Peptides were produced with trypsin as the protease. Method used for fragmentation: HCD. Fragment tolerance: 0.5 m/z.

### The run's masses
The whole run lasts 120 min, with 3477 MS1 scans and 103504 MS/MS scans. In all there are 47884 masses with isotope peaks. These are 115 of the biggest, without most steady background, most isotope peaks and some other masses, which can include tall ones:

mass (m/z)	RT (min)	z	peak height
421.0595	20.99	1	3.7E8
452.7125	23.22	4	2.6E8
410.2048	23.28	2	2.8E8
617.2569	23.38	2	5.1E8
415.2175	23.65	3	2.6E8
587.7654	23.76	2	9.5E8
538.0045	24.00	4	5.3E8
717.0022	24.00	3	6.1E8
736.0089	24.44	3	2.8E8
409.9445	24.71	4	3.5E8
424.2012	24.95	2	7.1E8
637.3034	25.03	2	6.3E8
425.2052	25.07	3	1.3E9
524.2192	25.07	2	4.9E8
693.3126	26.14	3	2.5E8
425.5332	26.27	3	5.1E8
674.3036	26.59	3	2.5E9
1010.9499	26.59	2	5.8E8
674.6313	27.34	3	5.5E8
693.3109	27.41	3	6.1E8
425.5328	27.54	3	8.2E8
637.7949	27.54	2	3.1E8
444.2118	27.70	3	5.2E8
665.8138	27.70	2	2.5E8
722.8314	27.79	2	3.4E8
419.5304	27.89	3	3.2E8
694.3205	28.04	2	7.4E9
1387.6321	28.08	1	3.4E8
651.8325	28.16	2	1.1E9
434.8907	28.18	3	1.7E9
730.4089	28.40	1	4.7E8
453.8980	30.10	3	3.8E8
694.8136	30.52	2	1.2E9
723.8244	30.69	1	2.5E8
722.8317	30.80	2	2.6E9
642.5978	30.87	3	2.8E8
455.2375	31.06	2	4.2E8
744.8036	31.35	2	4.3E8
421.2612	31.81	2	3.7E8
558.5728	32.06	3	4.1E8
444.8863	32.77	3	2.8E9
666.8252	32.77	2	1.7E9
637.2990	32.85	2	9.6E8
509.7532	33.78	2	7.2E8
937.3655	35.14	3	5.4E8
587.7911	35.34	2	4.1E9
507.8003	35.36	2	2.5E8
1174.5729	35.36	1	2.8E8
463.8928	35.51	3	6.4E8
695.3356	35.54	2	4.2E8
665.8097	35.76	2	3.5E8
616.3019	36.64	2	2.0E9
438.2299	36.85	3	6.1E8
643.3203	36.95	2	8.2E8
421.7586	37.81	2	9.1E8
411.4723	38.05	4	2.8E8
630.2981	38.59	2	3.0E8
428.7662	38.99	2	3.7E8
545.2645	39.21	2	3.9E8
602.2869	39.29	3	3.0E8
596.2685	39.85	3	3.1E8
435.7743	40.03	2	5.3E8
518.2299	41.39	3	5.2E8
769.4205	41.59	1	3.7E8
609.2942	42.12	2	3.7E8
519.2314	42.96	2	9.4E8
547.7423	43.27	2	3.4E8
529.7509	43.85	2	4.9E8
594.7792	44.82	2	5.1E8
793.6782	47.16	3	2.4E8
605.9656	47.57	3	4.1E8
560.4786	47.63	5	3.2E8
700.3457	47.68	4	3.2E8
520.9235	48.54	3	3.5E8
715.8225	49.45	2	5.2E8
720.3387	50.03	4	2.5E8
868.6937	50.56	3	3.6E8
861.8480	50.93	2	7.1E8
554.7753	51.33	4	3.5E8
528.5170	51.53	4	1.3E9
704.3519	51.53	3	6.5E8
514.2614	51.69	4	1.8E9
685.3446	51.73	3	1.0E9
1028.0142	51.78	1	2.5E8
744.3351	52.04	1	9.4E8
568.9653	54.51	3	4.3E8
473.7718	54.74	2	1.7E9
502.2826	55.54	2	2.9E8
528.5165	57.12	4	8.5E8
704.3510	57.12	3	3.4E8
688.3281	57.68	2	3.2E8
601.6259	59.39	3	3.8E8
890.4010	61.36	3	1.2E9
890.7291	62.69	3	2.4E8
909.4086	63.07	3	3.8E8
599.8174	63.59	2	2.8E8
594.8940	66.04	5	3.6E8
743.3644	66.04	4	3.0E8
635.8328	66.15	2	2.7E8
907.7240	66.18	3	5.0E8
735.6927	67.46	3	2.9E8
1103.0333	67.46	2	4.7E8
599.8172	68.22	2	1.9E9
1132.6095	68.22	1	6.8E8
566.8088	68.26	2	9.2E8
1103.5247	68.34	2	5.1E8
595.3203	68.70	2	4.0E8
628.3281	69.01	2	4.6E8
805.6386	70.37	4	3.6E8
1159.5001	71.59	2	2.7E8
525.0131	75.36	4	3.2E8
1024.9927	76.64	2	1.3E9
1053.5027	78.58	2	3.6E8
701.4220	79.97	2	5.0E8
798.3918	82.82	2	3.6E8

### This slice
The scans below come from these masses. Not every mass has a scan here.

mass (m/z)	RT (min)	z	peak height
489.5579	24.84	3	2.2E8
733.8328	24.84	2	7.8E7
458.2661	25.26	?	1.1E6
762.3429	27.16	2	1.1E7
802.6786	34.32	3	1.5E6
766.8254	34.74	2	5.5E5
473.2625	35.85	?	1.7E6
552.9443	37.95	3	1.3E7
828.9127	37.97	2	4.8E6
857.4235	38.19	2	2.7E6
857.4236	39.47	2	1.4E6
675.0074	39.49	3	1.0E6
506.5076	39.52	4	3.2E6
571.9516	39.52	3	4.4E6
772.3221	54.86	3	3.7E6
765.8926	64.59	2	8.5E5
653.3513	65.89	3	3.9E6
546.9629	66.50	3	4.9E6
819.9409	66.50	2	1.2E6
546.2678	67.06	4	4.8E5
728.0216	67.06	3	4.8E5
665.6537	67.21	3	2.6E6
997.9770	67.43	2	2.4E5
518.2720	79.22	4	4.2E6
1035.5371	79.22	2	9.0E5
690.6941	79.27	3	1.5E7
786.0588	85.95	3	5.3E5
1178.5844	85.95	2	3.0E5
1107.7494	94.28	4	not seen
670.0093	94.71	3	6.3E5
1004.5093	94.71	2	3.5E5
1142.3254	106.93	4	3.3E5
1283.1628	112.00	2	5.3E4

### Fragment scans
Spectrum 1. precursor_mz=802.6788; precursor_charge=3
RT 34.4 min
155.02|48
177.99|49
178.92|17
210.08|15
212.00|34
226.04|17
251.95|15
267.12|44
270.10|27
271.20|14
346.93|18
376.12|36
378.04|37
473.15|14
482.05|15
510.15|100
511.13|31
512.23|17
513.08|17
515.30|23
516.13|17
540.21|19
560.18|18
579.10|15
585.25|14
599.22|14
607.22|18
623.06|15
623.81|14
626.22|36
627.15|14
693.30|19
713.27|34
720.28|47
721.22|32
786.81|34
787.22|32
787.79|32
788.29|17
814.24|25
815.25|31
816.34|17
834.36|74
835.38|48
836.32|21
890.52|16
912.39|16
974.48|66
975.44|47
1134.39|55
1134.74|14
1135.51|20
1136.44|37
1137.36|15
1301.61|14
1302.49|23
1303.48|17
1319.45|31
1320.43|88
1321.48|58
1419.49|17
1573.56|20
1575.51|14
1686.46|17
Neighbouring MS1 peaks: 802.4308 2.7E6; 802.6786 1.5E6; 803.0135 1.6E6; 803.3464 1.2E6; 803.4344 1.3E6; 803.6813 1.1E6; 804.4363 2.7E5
Ranking:
- HEENPINPGVGQC[Carbamidomethyl]C[Carbamidomethyl]TSSYSNR | 99%
Labelled peaks: {"510.15": "b4", "834.36": "b7", "974.48": "y8", "1134.39": "y9", "835.38": "b7+i", "720.28": "b6", "975.44": "y8+i", "267.12": "b2", "626.22": "y5", "376.12": "y3", "786.81": "y14(2+)", "713.27": "y6", "511.13": "b4+i", "1319.45": "y11", "270.10": "y4(2+)", "814.24": "y7", "1302.49": "y11-NH3", "607.22": "b5", "1303.48": "y11-NH3+i", "627.15": "y5+i", "1134.74": "y20(2+)"}

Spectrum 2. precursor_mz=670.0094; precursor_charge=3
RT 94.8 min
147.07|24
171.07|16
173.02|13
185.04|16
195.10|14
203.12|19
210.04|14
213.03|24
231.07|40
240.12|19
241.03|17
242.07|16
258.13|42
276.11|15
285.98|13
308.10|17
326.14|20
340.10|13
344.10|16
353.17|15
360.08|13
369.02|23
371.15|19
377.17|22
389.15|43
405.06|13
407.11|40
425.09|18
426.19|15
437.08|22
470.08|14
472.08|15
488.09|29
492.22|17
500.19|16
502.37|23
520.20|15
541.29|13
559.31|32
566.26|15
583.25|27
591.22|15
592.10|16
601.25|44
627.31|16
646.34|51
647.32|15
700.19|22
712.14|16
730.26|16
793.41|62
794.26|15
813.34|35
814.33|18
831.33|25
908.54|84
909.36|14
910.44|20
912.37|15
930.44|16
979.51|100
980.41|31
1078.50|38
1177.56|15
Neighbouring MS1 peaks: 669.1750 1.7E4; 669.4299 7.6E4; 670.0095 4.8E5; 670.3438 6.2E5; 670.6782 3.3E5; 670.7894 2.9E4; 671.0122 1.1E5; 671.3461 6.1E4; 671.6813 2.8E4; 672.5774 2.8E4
Ranking:
- TEEQLETVVADFSGLLEK | 99%
Labelled peaks: {"979.51": "y9", "908.54": "y8", "793.41": "y7", "646.34": "y6", "601.25": "b5", "389.15": "y3", "258.13": "y2-H2O", "231.07": "b2", "1078.50": "y10", "813.34": "b7-H2O", "559.31": "y5", "980.41": "y9+i", "488.09": "b4", "583.25": "b5-H2O", "831.33": "b7", "213.03": "b2-H2O", "147.07": "y1", "502.37": "y4", "371.15": "y3-H2O", "203.12": "a2", "730.26": "b6", "930.44": "b8", "1177.56": "y11", "276.11": "y2", "794.26": "y7+i", "912.37": "b8-H2O", "647.32": "y6+i", "195.10": "y3(2+)", "909.36": "y8+i", "360.08": "b3", "541.29": "y5-H2O"}

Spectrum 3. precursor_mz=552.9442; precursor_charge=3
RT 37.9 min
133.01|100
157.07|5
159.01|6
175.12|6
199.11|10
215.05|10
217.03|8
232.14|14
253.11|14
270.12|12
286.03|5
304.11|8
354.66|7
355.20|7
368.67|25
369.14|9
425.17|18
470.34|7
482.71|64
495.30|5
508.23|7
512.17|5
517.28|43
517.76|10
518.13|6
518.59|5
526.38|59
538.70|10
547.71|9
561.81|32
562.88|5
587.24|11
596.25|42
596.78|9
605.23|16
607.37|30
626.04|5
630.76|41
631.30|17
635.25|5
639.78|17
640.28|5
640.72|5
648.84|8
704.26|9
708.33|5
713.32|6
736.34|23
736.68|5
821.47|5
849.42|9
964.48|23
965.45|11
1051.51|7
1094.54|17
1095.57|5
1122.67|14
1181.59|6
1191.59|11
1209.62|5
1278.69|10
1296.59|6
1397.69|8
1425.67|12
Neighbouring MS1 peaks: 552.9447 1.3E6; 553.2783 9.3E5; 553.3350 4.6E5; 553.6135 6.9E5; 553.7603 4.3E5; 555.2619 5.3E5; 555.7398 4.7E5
Ranking:
- IRISHELDSASSEVN | 99%
Labelled peaks: {"133.01": "y1", "482.71": "b8(2+)", "526.38": "b9(2+)", "517.28": "b9-H2O(2+) or y5-H2O", "596.25": "b11-H2O(2+)", "561.81": "b10(2+)", "607.37": "b5", "368.67": "b6(2+)", "736.34": "b6", "964.48": "b8", "425.17": "b7(2+)", "639.78": "b12-H2O(2+)", "605.23": "b11(2+)", "232.14": "y2", "253.11": "b2-NH3", "1122.67": "b10", "270.12": "b2", "1425.67": "b13", "1191.59": "b11-H2O", "965.45": "b8+i", "1278.69": "b12-H2O", "215.05": "y2-NH3", "704.26": "b13-H2O(2+)", "849.42": "b7", "304.11": "b5(2+)", "1397.69": "a13", "648.84": "b12(2+)", "1051.51": "b9", "355.20": "a3", "470.34": "b4", "1296.59": "b12", "713.32": "b13(2+)", "708.33": "a6", "1209.62": "b11"}

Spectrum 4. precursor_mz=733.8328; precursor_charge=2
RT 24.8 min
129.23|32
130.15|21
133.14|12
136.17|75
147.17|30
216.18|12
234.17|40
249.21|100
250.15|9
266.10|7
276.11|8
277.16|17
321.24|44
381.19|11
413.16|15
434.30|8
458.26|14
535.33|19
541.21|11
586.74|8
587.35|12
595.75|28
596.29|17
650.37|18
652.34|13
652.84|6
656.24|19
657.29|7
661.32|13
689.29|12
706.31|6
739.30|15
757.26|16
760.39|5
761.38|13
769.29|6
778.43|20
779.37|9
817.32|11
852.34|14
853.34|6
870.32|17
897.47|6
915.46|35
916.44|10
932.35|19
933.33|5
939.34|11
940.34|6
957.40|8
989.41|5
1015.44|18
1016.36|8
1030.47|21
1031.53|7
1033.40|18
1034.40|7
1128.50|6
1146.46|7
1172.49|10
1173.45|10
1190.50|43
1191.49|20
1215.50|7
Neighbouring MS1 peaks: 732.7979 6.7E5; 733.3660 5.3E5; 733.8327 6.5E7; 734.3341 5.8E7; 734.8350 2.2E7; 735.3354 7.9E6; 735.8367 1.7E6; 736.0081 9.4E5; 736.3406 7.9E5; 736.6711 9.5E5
Ranking:
- YIC[Carbamidomethyl]DHQDTLSSK | 99%
Labelled peaks: {"249.21": "a2", "321.24": "y3", "1190.50": "y10", "234.17": "y2", "915.46": "y8", "129.23": "y1-H2O", "147.17": "y1", "595.75": "y10(2+)", "1030.47": "y9", "1191.49": "y10+i", "778.43": "y7", "535.33": "y5", "932.35": "b7", "1015.44": "b8-H2O", "650.37": "y6", "1033.40": "b8", "277.16": "b2", "458.26": "y8(2+)", "661.32": "a5", "761.38": "y7-NH3", "216.18": "y2-H2O", "689.29": "b5", "817.32": "b6", "1172.49": "y10-H2O", "916.44": "y8+i", "779.37": "y7+i", "434.30": "y4", "1215.50": "b10-H2O", "1146.46": "b9", "1031.53": "y9+i", "1034.40": "b8+i", "1128.50": "b9-H2O", "897.47": "y8-H2O", "933.33": "b7+i", "760.39": "y7-H2O"}

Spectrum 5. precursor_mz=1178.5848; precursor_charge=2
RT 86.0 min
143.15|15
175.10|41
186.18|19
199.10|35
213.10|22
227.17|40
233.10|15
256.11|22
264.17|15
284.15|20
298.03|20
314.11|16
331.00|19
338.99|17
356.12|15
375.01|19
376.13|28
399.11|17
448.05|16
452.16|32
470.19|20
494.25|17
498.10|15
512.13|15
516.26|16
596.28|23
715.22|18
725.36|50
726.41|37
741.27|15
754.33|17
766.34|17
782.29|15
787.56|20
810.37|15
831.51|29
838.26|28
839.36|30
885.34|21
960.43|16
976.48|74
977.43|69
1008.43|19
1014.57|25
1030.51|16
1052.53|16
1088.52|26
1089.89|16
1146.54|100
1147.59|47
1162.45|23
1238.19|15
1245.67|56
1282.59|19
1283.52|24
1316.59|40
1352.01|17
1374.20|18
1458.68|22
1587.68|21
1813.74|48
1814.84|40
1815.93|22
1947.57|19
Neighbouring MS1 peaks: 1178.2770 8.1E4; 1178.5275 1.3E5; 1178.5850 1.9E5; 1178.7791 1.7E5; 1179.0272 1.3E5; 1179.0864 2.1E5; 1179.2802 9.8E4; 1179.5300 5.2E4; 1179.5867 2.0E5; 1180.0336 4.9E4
Ranking:
- VLLGC[Carbamidomethyl]PEEAAAVWESLQQEAR | 99%
Labelled peaks: {"1146.54": "y9", "1245.67": "y10", "1813.74": "y16", "1147.59": "y9+i", "175.10": "y1", "1814.84": "y16+i", "1316.59": "y11", "831.51": "y7", "1458.68": "y13", "213.10": "b2", "1587.68": "y14", "960.43": "y8"}

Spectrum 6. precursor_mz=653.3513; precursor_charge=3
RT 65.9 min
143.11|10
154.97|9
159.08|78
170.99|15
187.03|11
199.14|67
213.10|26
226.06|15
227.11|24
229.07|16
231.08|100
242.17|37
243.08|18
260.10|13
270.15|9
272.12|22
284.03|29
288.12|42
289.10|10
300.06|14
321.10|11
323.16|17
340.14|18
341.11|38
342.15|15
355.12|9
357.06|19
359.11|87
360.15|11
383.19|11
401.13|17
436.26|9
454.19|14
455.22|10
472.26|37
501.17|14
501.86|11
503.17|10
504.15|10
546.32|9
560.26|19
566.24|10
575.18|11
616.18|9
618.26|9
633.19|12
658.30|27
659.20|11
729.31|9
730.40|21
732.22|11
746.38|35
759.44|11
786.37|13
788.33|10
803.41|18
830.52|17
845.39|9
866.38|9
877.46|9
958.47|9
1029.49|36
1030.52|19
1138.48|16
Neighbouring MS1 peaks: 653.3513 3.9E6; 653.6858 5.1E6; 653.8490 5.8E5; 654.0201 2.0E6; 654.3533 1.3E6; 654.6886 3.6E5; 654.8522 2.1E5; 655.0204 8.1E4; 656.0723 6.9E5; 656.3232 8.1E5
Ranking:
- LLNNKYPDAVATWLKPD | 99%
Labelled peaks: {"231.08": "y2", "359.11": "y3", "159.08": "immonium W", "199.14": "a2", "341.11": "b3", "472.26": "y4", "1029.49": "b9", "746.38": "b6", "658.30": "y5", "227.11": "b2", "1030.52": "b9+i", "323.16": "b3-H2O", "830.52": "y7", "454.19": "y4-H2O", "360.15": "y3+i", "759.44": "y6", "659.20": "y5+i", "566.24": "b5-NH3", "866.38": "y15(2+)", "958.47": "b8", "729.31": "b6-NH3"}

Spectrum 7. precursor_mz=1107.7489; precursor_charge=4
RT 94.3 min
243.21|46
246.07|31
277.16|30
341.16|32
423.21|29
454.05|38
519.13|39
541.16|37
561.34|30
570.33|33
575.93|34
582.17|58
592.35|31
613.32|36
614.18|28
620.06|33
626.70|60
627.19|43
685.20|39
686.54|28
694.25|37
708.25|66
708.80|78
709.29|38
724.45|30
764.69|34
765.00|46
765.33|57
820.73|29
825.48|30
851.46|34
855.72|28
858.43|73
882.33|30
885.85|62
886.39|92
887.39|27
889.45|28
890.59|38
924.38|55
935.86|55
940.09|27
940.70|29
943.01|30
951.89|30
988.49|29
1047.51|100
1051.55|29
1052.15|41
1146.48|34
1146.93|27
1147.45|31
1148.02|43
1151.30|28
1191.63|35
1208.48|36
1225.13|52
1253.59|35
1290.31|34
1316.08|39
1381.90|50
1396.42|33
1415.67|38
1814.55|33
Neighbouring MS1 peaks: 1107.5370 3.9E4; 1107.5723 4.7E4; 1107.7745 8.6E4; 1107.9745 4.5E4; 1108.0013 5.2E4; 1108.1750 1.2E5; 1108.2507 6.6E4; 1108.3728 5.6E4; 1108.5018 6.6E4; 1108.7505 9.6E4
Ranking:
- NSYGNC[Carbamidomethyl]FLVC[Carbamidomethyl]GILYAVDTYNQQEGHVAYAFDTHTGTDAR | 60%
- something unlisted | 40%
Labelled peaks: {"858.43": "y8", "924.38": "y17(2+)", "519.13": "y5", "1191.63": "y11", "620.06": "y6", "246.07": "y2", "825.48": "b7-H2O", "988.49": "y18(2+)"}

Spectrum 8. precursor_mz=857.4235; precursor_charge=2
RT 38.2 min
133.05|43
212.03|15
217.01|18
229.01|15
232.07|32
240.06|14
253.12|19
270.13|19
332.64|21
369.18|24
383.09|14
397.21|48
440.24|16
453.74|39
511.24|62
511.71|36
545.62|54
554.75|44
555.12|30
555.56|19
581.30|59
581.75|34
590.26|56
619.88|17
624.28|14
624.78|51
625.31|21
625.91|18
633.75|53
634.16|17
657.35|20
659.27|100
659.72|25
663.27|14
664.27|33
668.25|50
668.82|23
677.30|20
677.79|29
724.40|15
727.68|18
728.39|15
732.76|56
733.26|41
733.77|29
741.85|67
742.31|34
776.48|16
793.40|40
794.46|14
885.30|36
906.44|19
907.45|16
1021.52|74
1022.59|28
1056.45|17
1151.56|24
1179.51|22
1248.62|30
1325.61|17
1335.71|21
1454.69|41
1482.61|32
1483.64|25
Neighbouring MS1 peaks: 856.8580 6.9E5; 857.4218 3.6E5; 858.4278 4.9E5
Against scan 3, the neutral mass is about 57.02 Da heavier. Recurring here: that scan's b2, y1 and y2. Shifted by that mass, divided by the ion's charge: scan 3's b5 to 664.27, b6 to 793.40, b7 to 906.44, b7(2+) to 453.74, b8 to 1021.52.
Ranking:
- IRISH[Carbamidomethyl]ELDSASSEVN | 70%
- something unlisted | 30%
Labelled peaks: {"1021.52": "b8", "741.85": "b13(2+)", "511.24": "b8(2+)", "590.26": "b10(2+)", "633.75": "b11(2+)", "554.75": "b9(2+)", "133.05": "y1", "793.40": "b6", "453.74": "b7(2+)", "664.27": "b5", "1482.61": "b13", "232.07": "y2", "1248.62": "b11-H2O", "1022.59": "b8+i", "1483.64": "b13+i", "1151.56": "a10", "1179.51": "b10", "1335.71": "b12-H2O", "677.30": "b12(2+)", "657.35": "y12-H2O(2+)", "270.13": "b2", "906.44": "b7", "253.12": "b2-NH3", "1325.61": "a12", "776.48": "b6-NH3", "794.46": "b6+i"}

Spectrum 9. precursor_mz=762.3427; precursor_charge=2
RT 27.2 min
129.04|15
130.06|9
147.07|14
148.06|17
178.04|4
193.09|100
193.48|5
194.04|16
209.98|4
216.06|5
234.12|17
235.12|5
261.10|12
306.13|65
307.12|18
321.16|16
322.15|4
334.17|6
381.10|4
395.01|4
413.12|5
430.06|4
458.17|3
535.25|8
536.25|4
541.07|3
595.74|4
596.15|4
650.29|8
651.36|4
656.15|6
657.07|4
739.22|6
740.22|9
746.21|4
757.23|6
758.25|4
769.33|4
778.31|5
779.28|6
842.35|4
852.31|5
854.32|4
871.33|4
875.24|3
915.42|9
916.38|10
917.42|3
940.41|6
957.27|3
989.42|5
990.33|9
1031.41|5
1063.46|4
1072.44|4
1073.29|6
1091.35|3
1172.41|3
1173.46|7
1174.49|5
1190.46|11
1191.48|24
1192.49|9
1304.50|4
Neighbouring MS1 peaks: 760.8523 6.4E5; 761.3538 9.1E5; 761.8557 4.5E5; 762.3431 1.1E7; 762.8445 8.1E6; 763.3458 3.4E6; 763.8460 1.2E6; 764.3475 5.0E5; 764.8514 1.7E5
Compared with scan 4, this peptide measures about 57.02 Da heavier. Shared peaks include scan 4's y3, y5, y6, y7, y8, y8(2+), y10 and y10(2+). Moved by the same mass: scan 4's b2 to 334.17, b5 to 746.21, b7 to 989.42.
Ranking:
- [Carbamidomethyl]-YIC[Carbamidomethyl]DHQDTLSSK | 70%
- something unlisted | 30%
Labelled peaks: {"193.09": "a1", "306.13": "a2", "234.12": "y2", "321.16": "y3", "129.04": "y1-H2O", "147.07": "y1", "1190.46": "y10", "915.42": "y8", "650.29": "y6", "535.25": "y5", "1173.46": "y10-NH3", "334.17": "b2", "1073.29": "b8-NH3", "778.31": "y7", "1174.49": "y10-NH3+i", "216.06": "y2-H2O", "989.42": "b7", "1072.44": "b8-H2O", "746.21": "b5", "651.36": "y6+i", "595.74": "y10(2+)", "1172.41": "y10-H2O", "458.17": "y8(2+)"}

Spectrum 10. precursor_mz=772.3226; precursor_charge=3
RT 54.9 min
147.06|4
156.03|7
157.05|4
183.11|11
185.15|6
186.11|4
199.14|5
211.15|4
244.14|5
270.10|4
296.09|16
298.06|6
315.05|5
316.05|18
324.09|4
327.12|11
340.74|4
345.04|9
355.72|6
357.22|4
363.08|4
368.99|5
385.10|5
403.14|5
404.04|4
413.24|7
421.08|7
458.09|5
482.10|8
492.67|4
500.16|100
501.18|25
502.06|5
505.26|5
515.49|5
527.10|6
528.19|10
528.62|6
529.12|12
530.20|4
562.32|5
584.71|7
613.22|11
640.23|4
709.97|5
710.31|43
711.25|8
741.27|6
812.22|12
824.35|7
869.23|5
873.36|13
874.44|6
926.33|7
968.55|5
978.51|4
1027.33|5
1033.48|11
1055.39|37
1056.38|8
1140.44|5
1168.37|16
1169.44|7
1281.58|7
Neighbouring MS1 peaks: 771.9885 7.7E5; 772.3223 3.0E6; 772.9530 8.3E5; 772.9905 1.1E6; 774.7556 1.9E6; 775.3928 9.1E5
Ranking:
- AC[Carbamidomethyl]HC[Carbamidomethyl]PDAGGELIC[Carbamidomethyl]YQLPGC[Carbamidomethyl]H | 99%
Labelled peaks: {"1055.39": "b10", "316.05": "y2", "1168.37": "b11", "812.22": "b7", "529.12": "b4", "1033.48": "y18-H2O(2+)", "528.19": "b10(2+)", "711.25": "y6", "1056.38": "b10+i", "1281.58": "b12", "156.03": "y1", "926.33": "b9", "1169.44": "b11+i", "584.71": "b11(2+)", "298.06": "y2-H2O", "741.27": "b6", "185.15": "b3(2+)", "869.23": "b8", "368.99": "b3", "530.20": "b4+i"}

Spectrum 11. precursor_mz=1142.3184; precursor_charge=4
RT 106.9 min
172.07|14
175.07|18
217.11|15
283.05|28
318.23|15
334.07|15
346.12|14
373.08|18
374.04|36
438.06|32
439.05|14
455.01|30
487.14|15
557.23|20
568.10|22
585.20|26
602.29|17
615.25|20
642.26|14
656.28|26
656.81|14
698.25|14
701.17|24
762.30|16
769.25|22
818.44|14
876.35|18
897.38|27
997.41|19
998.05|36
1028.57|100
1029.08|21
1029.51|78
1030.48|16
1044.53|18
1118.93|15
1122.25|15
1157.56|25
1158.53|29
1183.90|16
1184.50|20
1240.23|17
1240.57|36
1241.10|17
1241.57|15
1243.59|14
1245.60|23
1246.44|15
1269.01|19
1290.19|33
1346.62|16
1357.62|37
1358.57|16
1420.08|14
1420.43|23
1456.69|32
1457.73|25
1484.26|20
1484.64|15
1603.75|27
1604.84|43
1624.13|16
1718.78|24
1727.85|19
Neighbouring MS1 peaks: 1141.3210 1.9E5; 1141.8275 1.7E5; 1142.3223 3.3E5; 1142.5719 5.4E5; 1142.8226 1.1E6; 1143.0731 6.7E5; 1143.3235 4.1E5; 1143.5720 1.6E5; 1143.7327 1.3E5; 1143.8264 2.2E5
Ranking:
- LMENGPVQALMEVHEDFFLYQSGIYSHTPVSLGRPERYR | 30%
- something unlisted | 70%
Labelled peaks: {"1028.57": "y8-H2O", "1240.57": "y21(2+)", "374.04": "b3", "1290.19": "b22(2+)", "1456.69": "b25(2+)", "897.38": "b16(2+)", "1184.50": "b11", "1044.53": "b18(2+)", "876.35": "y6 or y22(3+)", "175.07": "y1", "1183.90": "y20(2+)", "217.11": "a2", "346.12": "a3", "642.26": "b6"}

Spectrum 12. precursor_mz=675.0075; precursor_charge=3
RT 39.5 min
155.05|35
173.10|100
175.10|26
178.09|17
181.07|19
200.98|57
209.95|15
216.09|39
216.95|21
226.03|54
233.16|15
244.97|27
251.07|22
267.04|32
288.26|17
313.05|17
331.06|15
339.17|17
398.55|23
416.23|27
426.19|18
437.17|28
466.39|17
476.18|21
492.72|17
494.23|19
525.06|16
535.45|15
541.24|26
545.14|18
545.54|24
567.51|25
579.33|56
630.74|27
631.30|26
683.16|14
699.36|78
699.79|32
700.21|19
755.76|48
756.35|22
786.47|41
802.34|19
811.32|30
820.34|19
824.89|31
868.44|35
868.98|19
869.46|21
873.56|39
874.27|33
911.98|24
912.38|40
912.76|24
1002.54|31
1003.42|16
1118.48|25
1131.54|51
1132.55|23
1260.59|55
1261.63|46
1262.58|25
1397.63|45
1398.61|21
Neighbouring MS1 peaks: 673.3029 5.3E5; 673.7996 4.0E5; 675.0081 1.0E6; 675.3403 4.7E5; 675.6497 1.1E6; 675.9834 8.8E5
Ranking:
- AESPQLHEEESLKEQLR | 99%
Labelled peaks: {"173.10": "a2", "699.36": "y11(2+)", "200.98": "b2", "579.33": "y14(3+) or b15(3+)", "1260.59": "y10", "1131.54": "y9", "755.76": "y12(2+)", "1261.63": "y10+i", "1397.63": "y11", "786.47": "y6", "912.38": "y15(2+)", "873.56": "y7", "868.44": "y14(2+) or b15(2+)", "1002.54": "y8", "437.17": "y7(2+)", "630.74": "y10(2+)", "416.23": "y3", "175.10": "y1", "1132.55": "y9+i", "1398.61": "y11+i", "820.34": "y13(2+)", "545.14": "y4", "492.72": "y8-H2O(2+)"}

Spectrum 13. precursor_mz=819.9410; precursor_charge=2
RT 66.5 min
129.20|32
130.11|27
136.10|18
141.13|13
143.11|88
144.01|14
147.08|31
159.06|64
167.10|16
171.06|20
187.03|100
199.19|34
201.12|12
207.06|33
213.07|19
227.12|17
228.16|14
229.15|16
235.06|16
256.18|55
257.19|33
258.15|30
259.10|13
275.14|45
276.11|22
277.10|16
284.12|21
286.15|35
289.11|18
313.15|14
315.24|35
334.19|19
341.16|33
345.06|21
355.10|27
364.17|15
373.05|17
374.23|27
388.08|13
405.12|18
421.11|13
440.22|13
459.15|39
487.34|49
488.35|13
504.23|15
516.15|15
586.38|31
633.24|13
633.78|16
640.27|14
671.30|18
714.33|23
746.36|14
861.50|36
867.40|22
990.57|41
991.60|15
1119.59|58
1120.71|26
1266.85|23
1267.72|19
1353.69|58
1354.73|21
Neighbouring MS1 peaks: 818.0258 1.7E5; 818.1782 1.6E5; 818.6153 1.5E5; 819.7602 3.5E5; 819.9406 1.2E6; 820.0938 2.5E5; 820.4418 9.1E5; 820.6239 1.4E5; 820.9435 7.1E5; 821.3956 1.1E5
Ranking:
- GEVSFEEFQVLVKK | 99%
Labelled peaks: {"187.03": "b2", "159.06": "a2", "1119.59": "y9", "1353.69": "y11", "487.34": "y4", "275.14": "y2", "990.57": "y8", "861.50": "y7", "286.15": "b3", "586.38": "y5", "147.08": "y1", "355.10": "b4-H2O", "374.23": "y3", "1120.71": "y9+i", "714.33": "y6", "345.06": "a4", "1354.73": "y11+i", "373.05": "b4", "633.78": "y10(2+)", "991.60": "y8+i", "488.35": "y4+i"}

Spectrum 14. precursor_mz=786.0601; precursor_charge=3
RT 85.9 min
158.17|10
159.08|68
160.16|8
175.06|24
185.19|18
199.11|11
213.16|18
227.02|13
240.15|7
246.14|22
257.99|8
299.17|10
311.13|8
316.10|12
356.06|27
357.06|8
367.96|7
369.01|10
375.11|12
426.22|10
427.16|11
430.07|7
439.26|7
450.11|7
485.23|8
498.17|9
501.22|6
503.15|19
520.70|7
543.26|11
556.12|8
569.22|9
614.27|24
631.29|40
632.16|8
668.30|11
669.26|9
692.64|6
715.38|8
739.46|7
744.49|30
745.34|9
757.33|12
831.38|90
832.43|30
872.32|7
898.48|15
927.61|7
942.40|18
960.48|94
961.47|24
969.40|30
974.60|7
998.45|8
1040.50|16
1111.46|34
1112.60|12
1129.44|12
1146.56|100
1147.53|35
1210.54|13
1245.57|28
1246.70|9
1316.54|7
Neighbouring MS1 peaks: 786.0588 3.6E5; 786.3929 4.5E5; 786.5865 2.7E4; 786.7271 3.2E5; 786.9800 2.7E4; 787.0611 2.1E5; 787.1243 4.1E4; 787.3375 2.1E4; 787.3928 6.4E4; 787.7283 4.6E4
Same neutral mass as scan 5, at another charge and at about the same time. Recurring here: scan 5's b2, y1, y7, y8, y9, y10 and y11.
Ranking:
- VLLGC[Carbamidomethyl]PEEAAAVWESLQQEAR | 99%
Labelled peaks: {"1146.56": "y9", "960.48": "y8", "831.38": "y7", "159.08": "immonium W", "631.29": "y5", "1147.53": "y9+i", "1111.46": "b11", "969.40": "b9", "744.49": "y6", "832.43": "y7+i", "1245.57": "y10", "614.27": "y5-NH3 or y10-H2O(2+)", "961.47": "y8+i", "175.06": "y1", "246.14": "y2", "503.15": "y4", "185.19": "a2", "942.40": "y8-H2O", "213.16": "b2", "1040.50": "b10", "898.48": "b8 or y16-H2O(2+)", "1210.54": "b12", "1112.60": "b11+i", "375.11": "y3", "1129.44": "y20(2+) or y9-NH3", "316.10": "y5(2+)", "543.26": "b5", "158.17": "y1-NH3", "1246.70": "y10+i", "745.34": "y6+i", "632.16": "y5+i", "485.23": "y4-H2O or b9(2+)", "556.12": "b11(2+)", "927.61": "b17(2+)", "1316.54": "y11", "520.70": "b10(2+)"}

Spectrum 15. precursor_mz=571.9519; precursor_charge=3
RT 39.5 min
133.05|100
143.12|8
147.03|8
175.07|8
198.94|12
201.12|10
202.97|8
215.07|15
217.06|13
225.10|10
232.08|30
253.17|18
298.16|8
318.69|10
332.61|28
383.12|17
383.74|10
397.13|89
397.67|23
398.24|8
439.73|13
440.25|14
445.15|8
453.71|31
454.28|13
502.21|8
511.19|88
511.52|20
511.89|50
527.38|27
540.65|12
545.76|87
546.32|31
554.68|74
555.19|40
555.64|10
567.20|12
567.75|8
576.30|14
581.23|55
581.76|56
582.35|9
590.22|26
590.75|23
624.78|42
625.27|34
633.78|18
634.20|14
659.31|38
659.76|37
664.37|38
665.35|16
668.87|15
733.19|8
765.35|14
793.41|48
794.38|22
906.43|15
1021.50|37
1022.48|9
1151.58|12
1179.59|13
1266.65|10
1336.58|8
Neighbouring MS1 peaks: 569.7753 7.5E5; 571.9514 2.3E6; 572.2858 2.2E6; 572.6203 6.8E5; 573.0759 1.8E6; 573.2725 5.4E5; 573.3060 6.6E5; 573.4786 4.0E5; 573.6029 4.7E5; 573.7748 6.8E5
Relative to scan 3, this peptide measures about 57.02 Da heavier. Shared peaks include that scan's y1 and y2. Shifted by that mass, divided by the ion's charge: that scan's b4 to 527.38, b5 to 664.37, b5(2+) to 332.61, b6 to 793.41, b6(2+) to 397.13.
Ranking:
- [Carbamidomethyl]-IRISHELDSASSEVN | 65%
- something unlisted | 35%
Labelled peaks: {"133.05": "y1", "397.13": "b6(2+)", "511.19": "b8(2+)", "545.76": "b9-H2O(2+)", "554.68": "b9(2+)", "793.41": "b6", "624.78": "b11-H2O(2+)", "664.37": "b5", "1021.50": "b8", "453.71": "b7(2+)", "232.08": "y2", "332.61": "b5(2+)", "527.38": "b4", "590.22": "b10(2+)", "794.38": "b6+i", "633.78": "b11(2+)", "665.35": "b5+i", "906.43": "b7", "215.07": "y2-NH3", "440.25": "b3", "1179.59": "b10", "1266.65": "b11", "1022.48": "b8+i", "502.21": "b8-H2O(2+)", "143.12": "a1"}

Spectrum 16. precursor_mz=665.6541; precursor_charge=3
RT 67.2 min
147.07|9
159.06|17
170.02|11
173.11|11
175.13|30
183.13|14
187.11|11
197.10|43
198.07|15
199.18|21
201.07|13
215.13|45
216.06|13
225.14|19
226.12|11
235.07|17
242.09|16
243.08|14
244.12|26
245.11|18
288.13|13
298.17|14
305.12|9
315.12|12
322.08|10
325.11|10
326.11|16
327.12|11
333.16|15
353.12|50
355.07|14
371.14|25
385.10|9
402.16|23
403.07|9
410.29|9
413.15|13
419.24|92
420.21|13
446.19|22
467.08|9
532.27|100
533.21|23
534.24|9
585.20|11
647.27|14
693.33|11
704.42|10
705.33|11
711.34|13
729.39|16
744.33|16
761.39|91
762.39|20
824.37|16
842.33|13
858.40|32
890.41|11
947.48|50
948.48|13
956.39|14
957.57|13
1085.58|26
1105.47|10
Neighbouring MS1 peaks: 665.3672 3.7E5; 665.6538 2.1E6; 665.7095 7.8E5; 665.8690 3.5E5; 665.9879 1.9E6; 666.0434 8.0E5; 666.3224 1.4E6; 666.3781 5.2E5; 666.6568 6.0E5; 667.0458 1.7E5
Ranking:
- ELQVDFGTGTGEGGDIPFR | 99%
Labelled peaks: {"532.27": "y4", "419.24": "y3", "761.39": "y7", "353.12": "b3-H2O or y6(2+)", "947.48": "y9 or b9", "215.13": "a2", "175.13": "y1", "371.14": "b3", "533.21": "y4+i", "762.39": "y7+i", "225.14": "b2-H2O", "744.33": "y7-NH3", "647.27": "y5", "420.21": "y3+i", "585.20": "b5", "890.41": "y8 or b8", "322.08": "y2", "704.42": "y6", "1105.47": "b11 or y11", "305.12": "y2-NH3"}

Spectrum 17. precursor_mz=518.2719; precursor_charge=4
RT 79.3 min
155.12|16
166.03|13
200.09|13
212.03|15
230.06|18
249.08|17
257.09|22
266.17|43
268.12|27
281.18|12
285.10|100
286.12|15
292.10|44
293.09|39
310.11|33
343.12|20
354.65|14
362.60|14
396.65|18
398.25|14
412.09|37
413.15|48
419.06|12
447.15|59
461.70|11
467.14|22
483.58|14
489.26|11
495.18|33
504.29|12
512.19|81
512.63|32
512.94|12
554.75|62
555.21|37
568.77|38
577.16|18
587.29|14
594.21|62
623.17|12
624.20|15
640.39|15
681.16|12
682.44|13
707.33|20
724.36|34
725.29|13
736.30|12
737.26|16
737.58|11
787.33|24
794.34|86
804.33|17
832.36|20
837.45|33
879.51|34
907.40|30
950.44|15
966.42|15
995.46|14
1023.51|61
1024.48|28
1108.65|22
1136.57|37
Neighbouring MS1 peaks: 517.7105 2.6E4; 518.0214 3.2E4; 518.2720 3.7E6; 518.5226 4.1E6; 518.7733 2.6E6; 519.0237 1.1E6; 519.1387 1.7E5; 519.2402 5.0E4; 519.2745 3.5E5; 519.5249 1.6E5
Ranking:
- TKLEDHLEGIINIFHQY | 99%
Labelled peaks: {"512.19": "b9(2+)", "594.21": "y4", "1023.51": "b9", "447.15": "y3", "292.10": "y2-H2O", "568.77": "b10(2+)", "1136.57": "b10", "724.36": "b6", "310.11": "y2", "837.45": "b7", "1024.48": "b9+i", "343.12": "b3", "707.33": "y5", "230.06": "b2", "804.33": "y6-NH3", "212.03": "b2-H2O", "966.42": "b8", "483.58": "b8(2+)", "587.29": "b5", "362.60": "b6(2+)", "682.44": "b12(2+)", "725.29": "b6+i"}

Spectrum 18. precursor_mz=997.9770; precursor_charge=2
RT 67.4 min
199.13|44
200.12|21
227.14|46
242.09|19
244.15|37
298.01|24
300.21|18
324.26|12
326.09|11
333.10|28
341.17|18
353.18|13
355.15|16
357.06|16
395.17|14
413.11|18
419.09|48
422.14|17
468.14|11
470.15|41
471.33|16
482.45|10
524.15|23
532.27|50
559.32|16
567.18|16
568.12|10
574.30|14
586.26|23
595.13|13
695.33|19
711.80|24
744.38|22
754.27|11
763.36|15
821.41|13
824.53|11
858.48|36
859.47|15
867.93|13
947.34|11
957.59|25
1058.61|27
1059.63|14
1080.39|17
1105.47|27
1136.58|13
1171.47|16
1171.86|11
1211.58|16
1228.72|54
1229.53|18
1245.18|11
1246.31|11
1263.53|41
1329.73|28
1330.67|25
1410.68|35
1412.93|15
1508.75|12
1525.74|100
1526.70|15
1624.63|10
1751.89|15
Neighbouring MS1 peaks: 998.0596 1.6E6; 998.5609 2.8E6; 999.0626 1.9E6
Ranking:
- ELQVDFGTGTGEGGDIPFR | 90%
Labelled peaks: {"1525.74": "y15", "532.27": "y4", "419.09": "y3", "1263.53": "y13", "470.15": "b4", "1410.68": "y14", "1105.47": "y11 or b11", "744.38": "y7-NH3", "567.18": "b5-H2O", "471.33": "b4+i", "763.36": "y15(2+)", "1526.70": "y15+i", "353.18": "b3-H2O", "947.34": "y9 or b9", "1624.63": "y16"}

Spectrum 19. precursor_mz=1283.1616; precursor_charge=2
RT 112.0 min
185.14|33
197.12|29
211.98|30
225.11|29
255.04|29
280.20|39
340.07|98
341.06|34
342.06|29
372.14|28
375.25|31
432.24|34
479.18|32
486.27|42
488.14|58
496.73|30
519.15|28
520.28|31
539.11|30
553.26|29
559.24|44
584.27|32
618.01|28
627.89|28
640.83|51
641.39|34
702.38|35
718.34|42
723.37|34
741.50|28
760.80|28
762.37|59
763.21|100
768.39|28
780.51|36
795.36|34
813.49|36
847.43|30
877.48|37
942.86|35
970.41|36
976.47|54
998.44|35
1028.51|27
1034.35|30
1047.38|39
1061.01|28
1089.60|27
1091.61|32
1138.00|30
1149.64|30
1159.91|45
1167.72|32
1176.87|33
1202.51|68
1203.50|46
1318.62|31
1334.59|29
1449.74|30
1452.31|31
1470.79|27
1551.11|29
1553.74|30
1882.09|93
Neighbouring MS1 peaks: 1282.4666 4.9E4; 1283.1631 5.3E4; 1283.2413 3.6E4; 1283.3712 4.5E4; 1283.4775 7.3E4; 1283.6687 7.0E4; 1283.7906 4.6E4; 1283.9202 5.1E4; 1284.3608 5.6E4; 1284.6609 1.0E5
Ranking:
- FFC[Carbamidomethyl]QTPAIADIVILVDGSWSIGR | 90%
Labelled peaks: {"763.21": "b6-H2O", "1882.09": "y18", "1202.51": "y11", "762.37": "y7", "976.47": "y9", "1203.50": "y11+i", "877.48": "y8", "432.24": "y4", "1089.60": "y10"}

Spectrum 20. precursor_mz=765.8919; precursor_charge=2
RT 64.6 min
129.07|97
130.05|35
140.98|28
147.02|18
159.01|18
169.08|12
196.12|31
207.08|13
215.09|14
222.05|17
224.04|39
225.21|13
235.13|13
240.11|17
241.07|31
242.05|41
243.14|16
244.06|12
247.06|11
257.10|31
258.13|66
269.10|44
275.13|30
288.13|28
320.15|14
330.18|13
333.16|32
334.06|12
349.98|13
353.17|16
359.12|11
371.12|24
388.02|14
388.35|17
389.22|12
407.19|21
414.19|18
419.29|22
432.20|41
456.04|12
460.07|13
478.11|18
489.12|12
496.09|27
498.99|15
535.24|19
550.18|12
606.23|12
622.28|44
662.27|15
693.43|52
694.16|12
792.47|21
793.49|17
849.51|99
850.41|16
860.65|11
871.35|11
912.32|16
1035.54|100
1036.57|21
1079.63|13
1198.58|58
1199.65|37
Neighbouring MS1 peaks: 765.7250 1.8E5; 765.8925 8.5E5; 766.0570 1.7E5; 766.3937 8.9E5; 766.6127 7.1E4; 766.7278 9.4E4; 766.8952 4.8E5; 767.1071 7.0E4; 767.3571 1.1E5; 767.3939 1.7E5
Ranking:
- [Carbamidomethyl]-M[Oxidation]KYWGVASFLQK | 70%
- M[Oxidation]K[Carbamidomethyl]YWGVASFLQK | 5%
- something unlisted | 25%
Same sequence; the site is what is uncertain.
Labelled peaks (top candidate): {"1035.54": "y9", "849.51": "y8", "129.07": "y1-H2O", "258.13": "y2-NH3", "1198.58": "y10", "693.43": "y6", "622.28": "y5", "1199.65": "y10+i", "333.16": "b2", "257.10": "y2-H2O", "275.13": "y2", "496.09": "b3", "1036.57": "y9+i", "792.47": "y7", "535.24": "y4", "147.02": "y1", "159.01": "immonium W", "478.11": "b3-H2O", "388.35": "y3", "850.41": "y8+i"}

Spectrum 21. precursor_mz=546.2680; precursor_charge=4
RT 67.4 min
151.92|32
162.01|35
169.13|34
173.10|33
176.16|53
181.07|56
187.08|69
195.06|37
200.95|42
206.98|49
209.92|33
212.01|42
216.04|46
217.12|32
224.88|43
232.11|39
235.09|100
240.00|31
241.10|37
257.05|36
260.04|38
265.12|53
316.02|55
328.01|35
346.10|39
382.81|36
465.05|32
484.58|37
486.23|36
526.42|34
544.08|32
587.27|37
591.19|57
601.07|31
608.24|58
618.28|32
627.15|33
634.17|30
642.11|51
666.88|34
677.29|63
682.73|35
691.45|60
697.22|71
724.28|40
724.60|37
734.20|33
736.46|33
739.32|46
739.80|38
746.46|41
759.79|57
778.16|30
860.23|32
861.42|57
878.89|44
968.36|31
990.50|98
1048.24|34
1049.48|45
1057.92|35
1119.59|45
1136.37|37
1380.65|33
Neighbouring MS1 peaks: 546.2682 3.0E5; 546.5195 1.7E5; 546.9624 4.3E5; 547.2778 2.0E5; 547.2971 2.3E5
Ranking:
- DETYVPPPFSDDKFIFHK | 99%
Labelled peaks: {"691.45": "y5", "608.24": "b5", "739.32": "y12(2+)", "1049.48": "y8", "746.46": "b13(2+)", "346.10": "b3", "1136.37": "y9", "682.73": "b12(2+)", "1380.65": "y11", "544.08": "y4"}

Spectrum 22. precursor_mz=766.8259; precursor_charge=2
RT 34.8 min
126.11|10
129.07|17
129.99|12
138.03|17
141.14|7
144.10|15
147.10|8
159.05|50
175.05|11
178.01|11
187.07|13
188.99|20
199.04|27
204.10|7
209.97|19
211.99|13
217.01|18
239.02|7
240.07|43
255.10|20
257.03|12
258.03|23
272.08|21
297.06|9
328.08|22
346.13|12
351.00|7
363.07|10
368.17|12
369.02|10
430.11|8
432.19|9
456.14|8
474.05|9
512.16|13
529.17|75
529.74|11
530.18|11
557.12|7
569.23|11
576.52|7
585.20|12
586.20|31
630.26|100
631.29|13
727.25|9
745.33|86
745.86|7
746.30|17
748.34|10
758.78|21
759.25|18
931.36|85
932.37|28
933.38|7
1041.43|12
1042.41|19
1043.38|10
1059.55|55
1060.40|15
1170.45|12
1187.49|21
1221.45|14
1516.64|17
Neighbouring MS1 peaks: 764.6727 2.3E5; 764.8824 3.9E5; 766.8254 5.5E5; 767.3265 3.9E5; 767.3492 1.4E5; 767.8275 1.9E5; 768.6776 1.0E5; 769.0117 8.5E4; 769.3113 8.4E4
Ranking:
- DTEQQWDTPC[Carbamidomethyl]PR | 99%
Labelled peaks: {"630.26": "y5", "745.33": "y6", "931.36": "y7", "529.17": "y4", "1059.55": "y8", "159.05": "immonium W", "932.37": "y7+i", "199.04": "b2-H2O", "328.08": "b3-H2O", "272.08": "y2", "1187.49": "y9", "255.10": "y2-NH3", "188.99": "a2", "1042.41": "y8-NH3", "217.01": "b2", "1060.40": "y8+i", "512.16": "y4-NH3", "631.29": "y5+i", "346.13": "b3", "1041.43": "y8-H2O", "585.20": "b5-NH3", "1170.45": "y9-NH3", "175.05": "y1", "1043.38": "y8-NH3+i", "474.05": "b4", "432.19": "y3", "727.25": "y6-H2O", "456.14": "b4-H2O"}

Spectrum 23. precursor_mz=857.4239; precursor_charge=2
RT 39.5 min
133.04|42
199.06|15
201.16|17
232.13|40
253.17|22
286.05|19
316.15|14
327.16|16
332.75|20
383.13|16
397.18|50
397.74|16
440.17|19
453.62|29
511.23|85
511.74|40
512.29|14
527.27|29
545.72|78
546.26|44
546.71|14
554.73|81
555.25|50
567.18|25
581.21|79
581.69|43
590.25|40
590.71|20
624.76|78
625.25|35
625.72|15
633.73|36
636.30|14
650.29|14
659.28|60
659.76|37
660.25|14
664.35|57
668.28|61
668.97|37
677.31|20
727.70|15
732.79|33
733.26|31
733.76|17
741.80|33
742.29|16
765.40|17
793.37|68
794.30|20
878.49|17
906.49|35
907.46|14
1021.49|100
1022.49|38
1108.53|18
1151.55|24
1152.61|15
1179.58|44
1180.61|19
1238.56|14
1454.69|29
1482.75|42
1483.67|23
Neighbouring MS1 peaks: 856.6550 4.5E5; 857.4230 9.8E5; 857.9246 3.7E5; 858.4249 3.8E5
Compared with scan 3, the neutral mass is about 57.02 Da heavier. The peaks in common include scan 3's y1 and y2. Moved by the same mass: scan 3's b2 to 327.16, b4 to 527.27, b5 to 664.35, b6 to 793.37, b7 to 906.49.
Ranking:
- [Carbamidomethyl]-IRISHELDSASSEVN | 70%
- something unlisted | 30%
Labelled peaks: {"1021.49": "b8", "511.23": "b8(2+)", "554.73": "b9(2+)", "793.37": "b6", "664.35": "b5", "1179.58": "b10", "1482.75": "b13", "133.04": "y1", "590.25": "b10(2+)", "232.13": "y2", "1022.49": "b8+i", "906.49": "b7", "741.80": "b13(2+)", "527.27": "b4", "1454.69": "a13", "1151.55": "a10", "1483.67": "b13+i", "794.30": "b6+i", "677.31": "b12(2+)", "1180.61": "b10+i", "440.17": "b3", "1108.53": "b9", "765.40": "a6", "878.49": "a7", "327.16": "b2", "636.30": "a5", "907.46": "b7+i"}

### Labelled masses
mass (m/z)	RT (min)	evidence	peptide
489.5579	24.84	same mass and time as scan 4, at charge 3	YIC[Carbamidomethyl]DHQDTLSSK
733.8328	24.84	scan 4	YIC[Carbamidomethyl]DHQDTLSSK
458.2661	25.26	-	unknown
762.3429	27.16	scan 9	[Carbamidomethyl]-YIC[Carbamidomethyl]DHQDTLSSK (uncertain)
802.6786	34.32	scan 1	HEENPINPGVGQC[Carbamidomethyl]C[Carbamidomethyl]TSSYSNR
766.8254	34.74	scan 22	DTEQQWDTPC[Carbamidomethyl]PR
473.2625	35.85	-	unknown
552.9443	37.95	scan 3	IRISHELDSASSEVN
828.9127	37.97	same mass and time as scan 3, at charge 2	IRISHELDSASSEVN
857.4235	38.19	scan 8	IRISH[Carbamidomethyl]ELDSASSEVN (uncertain)
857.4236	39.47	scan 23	[Carbamidomethyl]-IRISHELDSASSEVN (uncertain)
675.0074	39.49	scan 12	AESPQLHEEESLKEQLR
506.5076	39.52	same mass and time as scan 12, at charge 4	AESPQLHEEESLKEQLR
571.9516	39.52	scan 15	[Carbamidomethyl]-IRISHELDSASSEVN (uncertain)
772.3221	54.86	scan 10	AC[Carbamidomethyl]HC[Carbamidomethyl]PDAGGELIC[Carbamidomethyl]YQLPGC[Carbamidomethyl]H
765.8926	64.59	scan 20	[Carbamidomethyl]-M[Oxidation]KYWGVASFLQK (uncertain)
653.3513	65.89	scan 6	LLNNKYPDAVATWLKPD
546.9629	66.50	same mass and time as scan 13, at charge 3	GEVSFEEFQVLVKK
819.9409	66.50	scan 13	GEVSFEEFQVLVKK
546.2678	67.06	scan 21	DETYVPPPFSDDKFIFHK
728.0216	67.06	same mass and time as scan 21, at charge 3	DETYVPPPFSDDKFIFHK
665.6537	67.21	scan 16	ELQVDFGTGTGEGGDIPFR
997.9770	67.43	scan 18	ELQVDFGTGTGEGGDIPFR
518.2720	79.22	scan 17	TKLEDHLEGIINIFHQY
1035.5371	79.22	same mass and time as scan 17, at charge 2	TKLEDHLEGIINIFHQY
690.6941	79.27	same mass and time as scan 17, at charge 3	TKLEDHLEGIINIFHQY
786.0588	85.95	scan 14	VLLGC[Carbamidomethyl]PEEAAAVWESLQQEAR
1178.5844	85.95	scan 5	VLLGC[Carbamidomethyl]PEEAAAVWESLQQEAR
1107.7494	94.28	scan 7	NSYGNC[Carbamidomethyl]FLVC[Carbamidomethyl]GILYAVDTYNQQEGHVAYAFDTHTGTDAR (uncertain)
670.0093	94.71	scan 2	TEEQLETVVADFSGLLEK
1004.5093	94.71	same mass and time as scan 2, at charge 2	TEEQLETVVADFSGLLEK
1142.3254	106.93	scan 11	LMENGPVQALMEVHEDFFLYQSGIYSHTPVSLGRPERYR (only a guess)
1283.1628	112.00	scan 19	FFC[Carbamidomethyl]QTPAIADIVILVDGSWSIGR